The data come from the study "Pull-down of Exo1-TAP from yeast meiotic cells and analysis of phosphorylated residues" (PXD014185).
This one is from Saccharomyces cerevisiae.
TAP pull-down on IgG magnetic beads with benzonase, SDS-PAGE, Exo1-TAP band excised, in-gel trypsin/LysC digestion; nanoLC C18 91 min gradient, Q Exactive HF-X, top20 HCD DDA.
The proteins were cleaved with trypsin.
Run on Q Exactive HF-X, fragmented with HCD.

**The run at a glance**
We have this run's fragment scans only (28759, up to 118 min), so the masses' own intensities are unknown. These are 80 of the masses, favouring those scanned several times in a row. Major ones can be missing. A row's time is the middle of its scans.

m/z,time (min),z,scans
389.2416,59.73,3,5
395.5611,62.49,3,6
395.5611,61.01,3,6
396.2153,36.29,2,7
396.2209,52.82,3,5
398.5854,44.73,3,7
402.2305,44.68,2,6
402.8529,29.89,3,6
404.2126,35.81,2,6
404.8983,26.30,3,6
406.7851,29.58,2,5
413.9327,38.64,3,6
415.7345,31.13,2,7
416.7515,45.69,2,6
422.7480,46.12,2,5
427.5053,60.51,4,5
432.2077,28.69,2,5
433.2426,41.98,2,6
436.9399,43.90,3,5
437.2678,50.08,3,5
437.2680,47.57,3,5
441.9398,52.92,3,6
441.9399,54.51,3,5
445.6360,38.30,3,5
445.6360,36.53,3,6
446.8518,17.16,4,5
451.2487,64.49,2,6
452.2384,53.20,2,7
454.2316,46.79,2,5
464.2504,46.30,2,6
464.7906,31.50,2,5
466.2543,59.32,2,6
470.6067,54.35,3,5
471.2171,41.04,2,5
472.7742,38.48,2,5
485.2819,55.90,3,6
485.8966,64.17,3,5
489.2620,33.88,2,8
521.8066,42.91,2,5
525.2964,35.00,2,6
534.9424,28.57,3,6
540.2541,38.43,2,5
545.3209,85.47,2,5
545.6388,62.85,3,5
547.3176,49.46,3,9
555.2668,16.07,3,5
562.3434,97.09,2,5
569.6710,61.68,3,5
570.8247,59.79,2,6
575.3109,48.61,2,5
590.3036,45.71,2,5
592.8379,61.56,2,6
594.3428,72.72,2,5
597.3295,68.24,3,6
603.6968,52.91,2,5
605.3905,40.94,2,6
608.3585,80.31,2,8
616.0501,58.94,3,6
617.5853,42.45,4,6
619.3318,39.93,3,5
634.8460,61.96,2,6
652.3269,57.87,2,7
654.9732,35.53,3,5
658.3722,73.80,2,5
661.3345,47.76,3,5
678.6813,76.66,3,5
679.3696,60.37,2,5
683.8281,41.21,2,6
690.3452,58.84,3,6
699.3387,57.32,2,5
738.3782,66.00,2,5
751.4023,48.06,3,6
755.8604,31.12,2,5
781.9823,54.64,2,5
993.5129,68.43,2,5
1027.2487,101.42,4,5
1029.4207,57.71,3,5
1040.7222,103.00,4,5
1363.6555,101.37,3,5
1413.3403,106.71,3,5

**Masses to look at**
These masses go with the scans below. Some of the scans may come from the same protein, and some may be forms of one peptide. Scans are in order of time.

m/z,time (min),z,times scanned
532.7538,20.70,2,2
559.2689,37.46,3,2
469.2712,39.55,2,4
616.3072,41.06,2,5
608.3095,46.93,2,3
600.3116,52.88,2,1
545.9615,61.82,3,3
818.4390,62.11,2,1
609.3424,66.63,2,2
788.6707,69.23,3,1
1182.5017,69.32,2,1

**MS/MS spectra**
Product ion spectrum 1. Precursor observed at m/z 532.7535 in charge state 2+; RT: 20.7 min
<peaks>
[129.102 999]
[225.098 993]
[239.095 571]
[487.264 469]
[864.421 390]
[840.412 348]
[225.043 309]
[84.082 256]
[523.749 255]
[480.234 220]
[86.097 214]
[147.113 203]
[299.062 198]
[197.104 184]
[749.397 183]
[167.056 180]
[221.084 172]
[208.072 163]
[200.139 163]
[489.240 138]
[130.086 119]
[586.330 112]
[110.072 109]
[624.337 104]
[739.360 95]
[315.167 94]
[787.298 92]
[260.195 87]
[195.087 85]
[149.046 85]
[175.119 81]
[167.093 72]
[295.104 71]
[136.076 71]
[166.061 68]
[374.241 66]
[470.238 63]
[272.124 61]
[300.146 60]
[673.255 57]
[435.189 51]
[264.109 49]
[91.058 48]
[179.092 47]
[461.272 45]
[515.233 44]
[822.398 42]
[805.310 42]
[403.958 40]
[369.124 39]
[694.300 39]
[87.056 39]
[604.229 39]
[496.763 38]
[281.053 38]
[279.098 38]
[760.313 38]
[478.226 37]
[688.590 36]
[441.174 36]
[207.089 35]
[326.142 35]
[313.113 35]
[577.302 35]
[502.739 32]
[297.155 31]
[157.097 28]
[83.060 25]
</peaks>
Identified fragments: y1 = 147.11, y2 = 260.20, y3 = 374.24, y4 = 461.27, y5 = 624.34, y6 = 739.36, y7 = 840.41, y8++ = 489.24, b2 = 225.10, b3 = 326.14, b4 = 441.17, b5 = 604.23, b7 = 805.31, y1-H2O = 129.10, y1-NH3 = 130.09, y7-H2O = 822.40, y8-H2O++ = 480.23, b2-H2O = 207.09, b6-H2O = 673.26, b7-H2O = 787.30, a2 = 197.10, precursor-H2O++ = 523.75, internal SNL-H2O = 297.16, internal SNL = 315.17, internal YSNL = 478.23, Imm-K-NH3 = 84.08, Imm-L/I = 86.10, Imm-N = 87.06, Imm-H = 110.07, Imm-Y = 136.08
First choice: SHTDYSNLK
Estimated probability: 0.99

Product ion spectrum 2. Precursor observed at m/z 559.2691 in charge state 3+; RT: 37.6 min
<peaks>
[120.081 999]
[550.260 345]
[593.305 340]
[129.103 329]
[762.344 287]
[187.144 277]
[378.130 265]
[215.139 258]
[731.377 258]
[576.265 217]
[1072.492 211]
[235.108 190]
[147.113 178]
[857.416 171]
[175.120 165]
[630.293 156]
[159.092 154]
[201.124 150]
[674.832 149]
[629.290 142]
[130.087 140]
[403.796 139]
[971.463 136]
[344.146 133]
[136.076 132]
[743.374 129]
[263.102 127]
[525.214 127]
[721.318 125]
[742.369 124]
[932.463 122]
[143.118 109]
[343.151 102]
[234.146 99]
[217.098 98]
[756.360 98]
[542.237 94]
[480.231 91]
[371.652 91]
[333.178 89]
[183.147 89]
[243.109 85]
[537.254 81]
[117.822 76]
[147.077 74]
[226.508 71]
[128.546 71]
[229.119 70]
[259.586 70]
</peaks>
Identified fragments: y1 = 147.11, y6 = 756.36, y7 = 857.42, y8 = 971.46, y9 = 1072.49, y10++ = 593.31, b2 = 263.10, b3 = 378.13, y1-H2O = 129.10, y1-NH3 = 130.09, a2 = 235.11, internal DDL = 344.15, Imm-F = 120.08
First choice: FDDLITNTQQHSEK
Estimated probability: 0.99

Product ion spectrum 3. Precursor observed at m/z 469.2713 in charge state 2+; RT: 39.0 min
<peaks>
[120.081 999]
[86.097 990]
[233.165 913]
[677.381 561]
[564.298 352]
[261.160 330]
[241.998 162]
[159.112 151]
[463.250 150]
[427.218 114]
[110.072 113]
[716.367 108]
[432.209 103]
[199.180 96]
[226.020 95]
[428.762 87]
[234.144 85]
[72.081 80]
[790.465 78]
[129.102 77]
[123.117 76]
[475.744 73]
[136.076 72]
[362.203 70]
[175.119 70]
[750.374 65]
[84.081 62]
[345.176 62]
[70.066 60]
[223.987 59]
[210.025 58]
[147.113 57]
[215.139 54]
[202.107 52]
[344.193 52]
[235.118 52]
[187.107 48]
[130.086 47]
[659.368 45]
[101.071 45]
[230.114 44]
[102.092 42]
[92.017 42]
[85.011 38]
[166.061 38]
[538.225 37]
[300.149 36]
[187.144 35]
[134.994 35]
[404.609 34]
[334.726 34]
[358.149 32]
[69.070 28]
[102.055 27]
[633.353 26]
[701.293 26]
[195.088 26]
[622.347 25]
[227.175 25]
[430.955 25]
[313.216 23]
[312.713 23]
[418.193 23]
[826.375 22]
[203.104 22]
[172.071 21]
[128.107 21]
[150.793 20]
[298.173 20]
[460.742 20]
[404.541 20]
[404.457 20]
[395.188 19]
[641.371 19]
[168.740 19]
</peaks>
Identified fragments: y1 = 147.11, y2 = 234.14, y3 = 362.20, y4 = 463.25, y5 = 564.30, y6 = 677.38, y7 = 790.47, b2 = 261.16, y1-H2O = 129.10, y1-NH3 = 130.09, y3-H2O = 344.19, y3-NH3 = 345.18, y6-H2O = 659.37, a2 = 233.17, internal IT-CO = 187.14, internal LI-CO = 199.18, internal TT = 203.10, internal IT = 215.14, internal LI = 227.18, internal TQ = 230.11, internal TTQS = 418.19, Imm-K-NH3 = 84.08, Imm-L/I = 86.10, Imm-Q = 101.07, Imm-F = 120.08
First choice: FLITTQSK
Estimated probability: 0.99

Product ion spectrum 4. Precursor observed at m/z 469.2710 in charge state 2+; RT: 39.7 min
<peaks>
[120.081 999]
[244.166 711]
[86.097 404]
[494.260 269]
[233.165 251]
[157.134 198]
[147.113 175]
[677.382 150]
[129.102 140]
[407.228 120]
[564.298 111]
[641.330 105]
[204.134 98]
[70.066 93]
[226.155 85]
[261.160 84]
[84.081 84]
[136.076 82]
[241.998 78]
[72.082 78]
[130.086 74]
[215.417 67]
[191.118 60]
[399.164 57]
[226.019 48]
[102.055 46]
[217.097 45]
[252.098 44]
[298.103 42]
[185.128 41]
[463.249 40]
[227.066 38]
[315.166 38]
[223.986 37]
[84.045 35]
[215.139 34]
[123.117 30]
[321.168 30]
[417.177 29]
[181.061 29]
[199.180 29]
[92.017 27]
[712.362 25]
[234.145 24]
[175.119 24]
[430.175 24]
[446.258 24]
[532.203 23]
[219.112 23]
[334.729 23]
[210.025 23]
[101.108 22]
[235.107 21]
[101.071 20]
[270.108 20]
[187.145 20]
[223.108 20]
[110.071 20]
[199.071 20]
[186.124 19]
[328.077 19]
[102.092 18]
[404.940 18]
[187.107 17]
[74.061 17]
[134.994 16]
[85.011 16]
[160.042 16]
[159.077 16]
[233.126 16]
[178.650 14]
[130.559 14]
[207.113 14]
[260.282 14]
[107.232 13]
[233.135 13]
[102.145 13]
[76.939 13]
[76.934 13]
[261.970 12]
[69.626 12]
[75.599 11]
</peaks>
The same precursor as scan 3. Shared peaks include that scan's b2, y1, y2, y4, y5 and y6.
Identified fragments: y1 = 147.11, y2 = 234.15, y4 = 463.25, y5 = 564.30, y6 = 677.38, b2 = 261.16, y1-H2O = 129.10, y1-NH3 = 130.09, a2 = 233.17, Imm-T = 74.06, Imm-Q-NH3 = 84.05, Imm-K-NH3 = 84.08, Imm-L/I = 86.10, Imm-Q = 101.07, Imm-K = 101.11, Imm-F = 120.08
First choice: FLITTQSK
Estimated probability: 0.95

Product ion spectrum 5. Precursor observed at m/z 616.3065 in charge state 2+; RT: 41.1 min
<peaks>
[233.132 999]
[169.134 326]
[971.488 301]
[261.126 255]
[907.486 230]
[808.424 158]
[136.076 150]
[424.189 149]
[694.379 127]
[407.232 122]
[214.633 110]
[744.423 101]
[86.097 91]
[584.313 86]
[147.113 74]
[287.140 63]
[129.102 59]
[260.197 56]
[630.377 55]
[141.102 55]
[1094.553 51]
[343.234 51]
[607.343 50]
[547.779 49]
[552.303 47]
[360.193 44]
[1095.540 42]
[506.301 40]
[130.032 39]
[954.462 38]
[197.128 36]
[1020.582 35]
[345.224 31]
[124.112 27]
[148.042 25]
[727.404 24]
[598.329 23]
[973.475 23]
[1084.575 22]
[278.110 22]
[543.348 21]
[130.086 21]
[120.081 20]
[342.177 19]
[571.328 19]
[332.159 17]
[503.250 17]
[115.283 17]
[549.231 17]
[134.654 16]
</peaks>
Identified fragments: y1 = 147.11, y2 = 260.20, y3 = 407.23, y4 = 506.30, y5 = 607.34, y6 = 694.38, y7 = 808.42, y8 = 971.49, y9 = 1084.58, b2 = 261.13, b3 = 424.19, y1-H2O = 129.10, y1-NH3 = 130.09, y3-CH4SO = 343.23, y5-CH4SO = 543.35, y7-CH4SO = 744.42, y8-CH4SO = 907.49, y8-NH3 = 954.46, b2-CH4SO = 197.13, b3-CH4SO = 360.19, a2 = 233.13, Imm-L/I = 86.10, Imm-Y = 136.08
First choice: M[Oxidation]IYNSTVM[Oxidation]LK
Estimated probability: 0.99

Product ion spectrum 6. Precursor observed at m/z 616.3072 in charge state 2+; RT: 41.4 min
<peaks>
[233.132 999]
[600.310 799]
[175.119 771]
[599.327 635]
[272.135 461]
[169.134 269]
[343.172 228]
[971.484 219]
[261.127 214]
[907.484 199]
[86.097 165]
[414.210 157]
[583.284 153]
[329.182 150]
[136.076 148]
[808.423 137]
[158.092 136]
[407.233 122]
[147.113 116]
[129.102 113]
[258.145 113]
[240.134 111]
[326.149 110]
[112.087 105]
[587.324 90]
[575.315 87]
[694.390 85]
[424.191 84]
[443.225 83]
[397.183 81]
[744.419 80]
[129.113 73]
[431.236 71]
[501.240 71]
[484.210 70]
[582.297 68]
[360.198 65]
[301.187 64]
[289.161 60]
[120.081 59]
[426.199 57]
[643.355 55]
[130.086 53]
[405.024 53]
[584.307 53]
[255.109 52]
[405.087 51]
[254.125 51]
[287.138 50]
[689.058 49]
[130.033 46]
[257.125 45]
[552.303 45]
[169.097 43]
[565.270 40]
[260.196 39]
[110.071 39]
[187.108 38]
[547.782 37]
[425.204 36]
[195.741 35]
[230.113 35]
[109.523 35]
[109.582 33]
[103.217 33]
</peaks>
Same precursor as scan 5 and at about the same time. The peaks in common include that scan's b2, b3, y1, y2, y3, y6, y7 and y8.
Identified fragments: y1 = 147.11, y2 = 260.20, y3 = 407.23, y6 = 694.39, y7 = 808.42, y8 = 971.48, b2 = 261.13, b3 = 424.19, y1-H2O = 129.10, y1-NH3 = 130.09, y8-CH4SO = 907.48, a2 = 233.13, precursor-CH4SO++ = 584.31, internal VM[Oxidation]L = 360.20, Imm-L/I = 86.10, Imm-Y = 136.08
First choice: M[Oxidation]IYNSTVM[Oxidation]LK
Estimated probability: 0.99

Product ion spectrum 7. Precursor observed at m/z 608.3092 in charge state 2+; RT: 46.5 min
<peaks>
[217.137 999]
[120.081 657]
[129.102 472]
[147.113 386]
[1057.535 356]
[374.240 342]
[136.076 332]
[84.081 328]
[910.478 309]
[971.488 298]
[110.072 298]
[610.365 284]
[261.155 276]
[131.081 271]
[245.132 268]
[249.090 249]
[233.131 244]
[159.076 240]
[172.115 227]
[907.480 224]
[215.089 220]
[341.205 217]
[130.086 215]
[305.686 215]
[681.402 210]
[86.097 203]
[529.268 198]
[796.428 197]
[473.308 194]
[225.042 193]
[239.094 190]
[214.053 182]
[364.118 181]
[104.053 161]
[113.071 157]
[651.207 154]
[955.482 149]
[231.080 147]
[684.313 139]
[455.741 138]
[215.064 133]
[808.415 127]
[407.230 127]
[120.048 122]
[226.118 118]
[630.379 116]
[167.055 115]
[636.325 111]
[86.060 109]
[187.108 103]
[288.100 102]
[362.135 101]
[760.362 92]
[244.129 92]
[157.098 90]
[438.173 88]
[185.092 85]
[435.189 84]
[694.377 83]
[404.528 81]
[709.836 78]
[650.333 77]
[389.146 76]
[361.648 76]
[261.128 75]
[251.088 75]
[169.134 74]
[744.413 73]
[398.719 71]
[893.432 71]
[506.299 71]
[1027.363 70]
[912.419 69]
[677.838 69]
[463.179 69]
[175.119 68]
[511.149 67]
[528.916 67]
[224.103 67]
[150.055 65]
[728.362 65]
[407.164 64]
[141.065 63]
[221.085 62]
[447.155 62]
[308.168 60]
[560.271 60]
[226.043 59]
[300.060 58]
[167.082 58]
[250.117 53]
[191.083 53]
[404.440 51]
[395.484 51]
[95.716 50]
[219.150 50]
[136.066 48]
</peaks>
Relative to scan 5, the neutral mass is about 15.99 Da lighter. The peaks in common include that scan's y1, y3, y4, y6, y7 and y8. Moved by the same mass: scan 5's b2 to 245.13.
Identified fragments: y1 = 147.11, y3 = 407.23, y4 = 506.30, y6 = 694.38, y7 = 808.42, y8 = 971.49, b2 = 245.13, y1-H2O = 129.10, y1-NH3 = 130.09, y6-CH4SO = 630.38, a2 = 217.14, internal STVM[Oxidation] = 435.19, Imm-K-NH3 = 84.08, Imm-L/I = 86.10, Imm-M = 104.05, Imm-Y = 136.08
First choice: MIYNSTVM[Oxidation]LK
Estimated probability: 0.99
Probable co-eluting peptide: GTM[Oxidation]TM[Oxidation]DVFNDAHVLNK, charge 3, m/z 608.95; its peaks: b2 = 159.08, y2 = 261.16, y3 = 374.24, y4 = 473.31, y5 = 610.37, y6 = 681.40, y7 = 796.43, y8 = 910.48, y9 = 1057.54

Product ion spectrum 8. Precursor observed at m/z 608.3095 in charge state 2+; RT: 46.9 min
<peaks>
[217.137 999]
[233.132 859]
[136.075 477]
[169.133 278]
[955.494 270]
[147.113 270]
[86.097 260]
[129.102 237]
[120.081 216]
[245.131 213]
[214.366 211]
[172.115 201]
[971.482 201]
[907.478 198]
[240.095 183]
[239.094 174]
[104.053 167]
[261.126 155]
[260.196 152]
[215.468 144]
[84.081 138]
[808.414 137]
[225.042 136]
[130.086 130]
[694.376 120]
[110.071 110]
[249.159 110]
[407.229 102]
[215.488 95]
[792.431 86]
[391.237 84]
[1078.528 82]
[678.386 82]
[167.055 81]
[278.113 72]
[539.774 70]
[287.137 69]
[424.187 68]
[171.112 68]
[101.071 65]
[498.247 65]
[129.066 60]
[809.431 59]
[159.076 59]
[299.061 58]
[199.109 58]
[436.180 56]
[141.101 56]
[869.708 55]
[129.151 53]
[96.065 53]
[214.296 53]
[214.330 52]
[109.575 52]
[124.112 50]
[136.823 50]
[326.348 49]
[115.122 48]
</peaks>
Compared with scan 5, this peptide measures about 15.99 Da lighter. Recurring here: that scan's b2, b3, y1 and y2. Moved by the same mass: scan 5's y3 to 391.24, y6 to 678.39, y7 to 792.43, y8 to 955.49.
Identified fragments: y1 = 147.11, y2 = 260.20, y3 = 391.24, y6 = 678.39, y7 = 792.43, y8 = 955.49, b2 = 261.13, b3 = 424.19, y1-H2O = 129.10, y1-NH3 = 130.09, a2 = 233.13, Imm-K-NH3 = 84.08, Imm-L/I = 86.10, Imm-M = 104.05, Imm-Y = 136.08
First choice: M[Oxidation]IYNSTVMLK
Estimated probability: 0.95

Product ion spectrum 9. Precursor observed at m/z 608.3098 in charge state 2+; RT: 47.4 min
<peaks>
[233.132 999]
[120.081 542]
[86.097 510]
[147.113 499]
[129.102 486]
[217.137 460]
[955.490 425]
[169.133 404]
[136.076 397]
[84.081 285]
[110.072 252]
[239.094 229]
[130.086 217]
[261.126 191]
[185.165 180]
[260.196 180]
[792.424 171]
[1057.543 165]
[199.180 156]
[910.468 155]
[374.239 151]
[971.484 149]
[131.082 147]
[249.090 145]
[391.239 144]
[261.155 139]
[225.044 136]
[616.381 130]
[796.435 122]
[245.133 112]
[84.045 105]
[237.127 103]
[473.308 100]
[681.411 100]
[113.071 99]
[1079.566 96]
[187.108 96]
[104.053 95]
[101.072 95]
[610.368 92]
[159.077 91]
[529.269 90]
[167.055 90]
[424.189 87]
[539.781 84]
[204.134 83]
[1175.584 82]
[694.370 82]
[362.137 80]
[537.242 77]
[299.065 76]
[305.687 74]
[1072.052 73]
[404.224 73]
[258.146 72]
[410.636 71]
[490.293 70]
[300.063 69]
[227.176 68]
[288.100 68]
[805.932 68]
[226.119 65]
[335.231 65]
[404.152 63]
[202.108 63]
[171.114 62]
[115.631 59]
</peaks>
The same precursor as scan 8 and at about the same time. The peaks in common include that scan's b2, b3, y1, y2, y3, y7 and y8.
Identified fragments: y1 = 147.11, y2 = 260.20, y3 = 391.24, y7 = 792.42, y8 = 955.49, b2 = 261.13, b3 = 424.19, y1-H2O = 129.10, y1-NH3 = 130.09, a2 = 233.13, Imm-K-NH3 = 84.08, Imm-L/I = 86.10, Imm-M = 104.05, Imm-Y = 136.08
First choice: M[Oxidation]IYNSTVMLK
Estimated probability: 0.98
Probable co-eluting peptide: GTM[Oxidation]TM[Oxidation]DVFNDAHVLNK, charge 3, m/z 608.95; its peaks: b2 = 159.08, y2 = 261.16, y3 = 374.24, y4 = 473.31, y5 = 610.37, y8 = 910.47, y9 = 1057.54

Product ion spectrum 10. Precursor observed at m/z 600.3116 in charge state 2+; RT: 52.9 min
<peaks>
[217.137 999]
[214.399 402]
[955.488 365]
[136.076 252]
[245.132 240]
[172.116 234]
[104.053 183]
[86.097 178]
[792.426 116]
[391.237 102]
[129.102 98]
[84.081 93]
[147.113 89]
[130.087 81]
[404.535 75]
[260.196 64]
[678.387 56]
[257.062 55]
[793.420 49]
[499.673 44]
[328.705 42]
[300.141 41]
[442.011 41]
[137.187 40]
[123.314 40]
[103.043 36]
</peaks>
Against scan 7, the neutral mass is about 16.00 Da lighter. The peaks in common include scan 7's b2 and y1. Moved by the same mass: scan 7's y3 to 391.24, y6 to 678.39, y7 to 792.43, y8 to 955.49.
Identified fragments: y1 = 147.11, y2 = 260.20, y3 = 391.24, y6 = 678.39, y7 = 792.43, y8 = 955.49, b2 = 245.13, y1-H2O = 129.10, y1-NH3 = 130.09, a2 = 217.14, Imm-K-NH3 = 84.08, Imm-L/I = 86.10, Imm-M = 104.05, Imm-Y = 136.08
First choice: MIYNSTVMLK
Estimated probability: 0.99

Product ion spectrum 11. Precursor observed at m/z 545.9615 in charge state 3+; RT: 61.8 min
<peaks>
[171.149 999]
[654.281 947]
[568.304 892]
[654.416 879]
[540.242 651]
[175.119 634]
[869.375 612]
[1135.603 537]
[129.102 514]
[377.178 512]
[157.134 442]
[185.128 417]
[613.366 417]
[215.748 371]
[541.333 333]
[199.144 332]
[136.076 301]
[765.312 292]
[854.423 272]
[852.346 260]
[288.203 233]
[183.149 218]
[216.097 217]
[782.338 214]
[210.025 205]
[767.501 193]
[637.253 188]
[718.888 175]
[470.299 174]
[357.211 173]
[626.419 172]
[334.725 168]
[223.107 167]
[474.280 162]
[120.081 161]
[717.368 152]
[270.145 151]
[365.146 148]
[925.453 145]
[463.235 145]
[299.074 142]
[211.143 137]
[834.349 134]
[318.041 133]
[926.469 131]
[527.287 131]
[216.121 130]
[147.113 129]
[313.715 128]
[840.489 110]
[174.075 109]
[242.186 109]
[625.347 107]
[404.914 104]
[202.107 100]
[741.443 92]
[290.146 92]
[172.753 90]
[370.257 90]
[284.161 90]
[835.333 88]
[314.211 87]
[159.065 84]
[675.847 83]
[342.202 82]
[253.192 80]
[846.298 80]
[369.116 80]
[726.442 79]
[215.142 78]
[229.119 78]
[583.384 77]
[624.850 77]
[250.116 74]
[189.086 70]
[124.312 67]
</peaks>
Identified fragments: y1 = 175.12, y2 = 290.15, y3 = 377.18, y4 = 540.24, y5 = 654.28, y6 = 782.34, y7 = 869.38, b2 = 185.13, b5 = 541.33, b6 = 654.42, b7 = 767.50, y5-NH3 = 637.25, y6-NH3 = 765.31, y7-NH3 = 852.35, y12-H2O++ = 717.37, a2 = 157.13, a6 = 626.42, internal SQ = 216.10, internal DI = 229.12, internal LK = 242.19, internal DII = 342.20, internal LKD = 357.21, internal NYS = 365.15, internal LKDI = 470.30, Imm-Y = 136.08
First choice: LALKDIISQNYSDR
Estimated probability: 0.99

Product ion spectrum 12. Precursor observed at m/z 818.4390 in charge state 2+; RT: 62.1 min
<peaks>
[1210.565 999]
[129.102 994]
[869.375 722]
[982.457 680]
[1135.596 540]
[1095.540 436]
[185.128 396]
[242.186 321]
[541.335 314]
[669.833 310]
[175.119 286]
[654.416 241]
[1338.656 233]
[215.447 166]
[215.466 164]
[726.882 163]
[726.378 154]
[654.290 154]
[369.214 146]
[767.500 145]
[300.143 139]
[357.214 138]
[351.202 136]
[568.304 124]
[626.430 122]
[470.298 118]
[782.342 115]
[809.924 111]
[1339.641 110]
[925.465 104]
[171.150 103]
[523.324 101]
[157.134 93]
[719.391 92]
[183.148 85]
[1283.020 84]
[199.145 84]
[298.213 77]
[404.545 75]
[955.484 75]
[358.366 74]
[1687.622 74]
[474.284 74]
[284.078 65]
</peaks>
The same neutral mass as scan 11, in a different charge state and at about the same time. The peaks in common include that scan's b2, b5, b6, b7, y1, y5, y6 and y7.
Identified fragments: y1 = 175.12, y5 = 654.29, y6 = 782.34, y7 = 869.38, y8 = 982.46, y9 = 1095.54, y10 = 1210.57, y11 = 1338.66, y11++ = 669.83, y12++ = 726.38, b2 = 185.13, b3 = 298.21, b5 = 541.34, b6 = 654.42, b7 = 767.50, b5-H2O = 523.32, a2 = 157.13, precursor-NH3++ = 809.92, internal LK = 242.19, internal LKD = 357.21, internal LKDI = 470.30, y12++ 13C = 726.88
First choice: LALKDIISQNYSDR
Estimated probability: 0.99

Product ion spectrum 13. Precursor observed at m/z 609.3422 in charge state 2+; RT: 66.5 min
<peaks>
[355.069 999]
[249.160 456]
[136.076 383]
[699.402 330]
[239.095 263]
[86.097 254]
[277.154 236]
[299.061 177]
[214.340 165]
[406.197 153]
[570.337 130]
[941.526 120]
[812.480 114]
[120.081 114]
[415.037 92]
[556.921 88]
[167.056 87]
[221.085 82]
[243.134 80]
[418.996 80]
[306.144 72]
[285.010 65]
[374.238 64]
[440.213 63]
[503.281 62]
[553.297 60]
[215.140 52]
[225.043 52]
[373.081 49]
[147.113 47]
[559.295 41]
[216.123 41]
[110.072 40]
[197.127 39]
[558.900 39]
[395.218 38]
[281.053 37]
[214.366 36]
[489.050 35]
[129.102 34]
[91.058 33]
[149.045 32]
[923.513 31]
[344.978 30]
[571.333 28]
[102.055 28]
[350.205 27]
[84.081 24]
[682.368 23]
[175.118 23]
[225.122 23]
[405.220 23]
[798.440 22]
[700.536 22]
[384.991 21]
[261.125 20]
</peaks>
Identified fragments: y1 = 147.11, y3 = 374.24, y4 = 503.28, y6 = 699.40, y6++ = 350.21, y7 = 812.48, y8 = 941.53, b2 = 277.15, b3 = 406.20, y1-H2O = 129.10, y8-H2O = 923.51, a2 = 249.16, internal PVEN = 440.21, internal PVENL = 553.30, Imm-K-NH3 = 84.08, Imm-L/I = 86.10, Imm-E = 102.06, Imm-Y = 136.08
First choice: YLELPVENLK
Estimated probability: 0.99

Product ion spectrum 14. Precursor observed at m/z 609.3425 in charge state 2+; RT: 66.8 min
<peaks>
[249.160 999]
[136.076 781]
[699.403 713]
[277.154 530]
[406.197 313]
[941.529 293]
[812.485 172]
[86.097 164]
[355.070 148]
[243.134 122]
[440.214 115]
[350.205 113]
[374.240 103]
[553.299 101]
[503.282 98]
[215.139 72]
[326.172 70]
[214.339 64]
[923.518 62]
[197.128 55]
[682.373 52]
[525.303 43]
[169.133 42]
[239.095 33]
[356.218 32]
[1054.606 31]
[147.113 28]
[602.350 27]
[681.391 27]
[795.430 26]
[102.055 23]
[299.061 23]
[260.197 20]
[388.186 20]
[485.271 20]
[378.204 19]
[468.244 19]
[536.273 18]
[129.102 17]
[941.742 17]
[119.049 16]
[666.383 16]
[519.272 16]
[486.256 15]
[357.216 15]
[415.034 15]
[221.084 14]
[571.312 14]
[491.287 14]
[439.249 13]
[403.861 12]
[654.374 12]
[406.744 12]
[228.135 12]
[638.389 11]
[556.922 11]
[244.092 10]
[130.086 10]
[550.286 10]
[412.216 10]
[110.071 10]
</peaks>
Same precursor as scan 13 and at about the same time. Recurring here: scan 13's b3, y1, y3, y4, y6, y6++, y7 and y8.
Identified fragments: y1 = 147.11, y2 = 260.20, y3 = 374.24, y4 = 503.28, y5 = 602.35, y6 = 699.40, y6++ = 350.21, y7 = 812.49, y7++ = 406.74, y8 = 941.53, y9 = 1054.61, b2 = 277.15, b3 = 406.20, y1-H2O = 129.10, y1-NH3 = 130.09, y3-NH3 = 357.22, y4-H2O = 485.27, y4-NH3 = 486.26, y6-H2O = 681.39, y6-NH3 = 682.37, y8-H2O = 923.52, b3-H2O = 388.19, a2 = 249.16, a3 = 378.20, internal PV-CO = 169.13, internal PV = 197.13, internal LE-CO = 215.14, internal NL = 228.14, internal LE = 243.13, internal EN = 244.09, internal PVE = 326.17, internal LEL = 356.22, internal PVEN = 440.21, internal PVENL = 553.30, Imm-L/I = 86.10, Imm-E = 102.06, Imm-Y = 136.08
First choice: YLELPVENLK
Estimated probability: 0.99

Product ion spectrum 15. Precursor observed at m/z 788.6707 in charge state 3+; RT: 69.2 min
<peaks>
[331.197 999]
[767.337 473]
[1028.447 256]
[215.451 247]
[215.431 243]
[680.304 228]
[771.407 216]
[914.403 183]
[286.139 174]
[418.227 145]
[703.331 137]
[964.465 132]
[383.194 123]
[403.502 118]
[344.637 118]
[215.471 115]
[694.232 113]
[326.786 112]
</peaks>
Identified fragments: y5 = 680.30, y6 = 767.34, y7 = 914.40, y8 = 1028.45, b6 = 694.23
First choice: TM[Oxidation]NDSEIAESLENFSTQM[Oxidation]ER
Estimated probability: 0.90

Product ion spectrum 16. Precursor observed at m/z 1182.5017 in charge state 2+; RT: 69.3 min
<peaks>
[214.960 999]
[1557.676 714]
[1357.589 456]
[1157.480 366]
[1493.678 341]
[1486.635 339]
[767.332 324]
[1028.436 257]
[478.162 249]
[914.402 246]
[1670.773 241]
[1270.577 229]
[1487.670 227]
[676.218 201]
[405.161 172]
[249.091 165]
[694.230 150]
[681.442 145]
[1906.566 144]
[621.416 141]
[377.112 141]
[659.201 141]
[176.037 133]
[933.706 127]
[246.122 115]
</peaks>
Same neutral mass as scan 15, in a different charge state and at about the same time. The peaks in common include that scan's b6, y6, y7 and y8.
Identified fragments: y6 = 767.33, y7 = 914.40, y8 = 1028.44, y9 = 1157.48, y10 = 1270.58, y11 = 1357.59, y12 = 1486.64, y13 = 1557.68, y14 = 1670.77, b2 = 249.09, b4 = 478.16, b6 = 694.23, y13-CH4SO = 1493.68, b6-H2O = 676.22, internal M[Oxidation]ND = 377.11
First choice: TM[Oxidation]NDSEIAESLENFSTQM[Oxidation]ER
Estimated probability: 0.99

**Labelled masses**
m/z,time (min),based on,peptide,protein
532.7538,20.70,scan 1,SHTDYSNLK,SPO22
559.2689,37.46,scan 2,FDDLITNTQQHSEK,SPO22
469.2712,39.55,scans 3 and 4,FLITTQSK,SPO22
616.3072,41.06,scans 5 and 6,M[Oxidation]IYNSTVM[Oxidation]LK,SPO22
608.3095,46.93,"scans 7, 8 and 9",MIYNSTVM[Oxidation]LK,SPO22
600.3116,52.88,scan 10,MIYNSTVMLK,SPO22
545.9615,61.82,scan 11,LALKDIISQNYSDR,SPO22
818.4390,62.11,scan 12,LALKDIISQNYSDR,SPO22
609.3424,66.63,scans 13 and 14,YLELPVENLK,SPO22
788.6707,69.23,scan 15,TM[Oxidation]NDSEIAESLENFSTQM[Oxidation]ER,SPO22
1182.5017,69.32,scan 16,TM[Oxidation]NDSEIAESLENFSTQM[Oxidation]ER,SPO22

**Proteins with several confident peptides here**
- Scans 1, 2, 3, 4, 5, 6, 7, 8, 9, 10, 11, 12, 13, 14, 15 and 16: 7 peptides of Sporulation-specific protein 22 (SPO22, P40511). These scans cover residues 147-160, 231-240, 264-282, 407-434 and 474-487 of its 975 residues.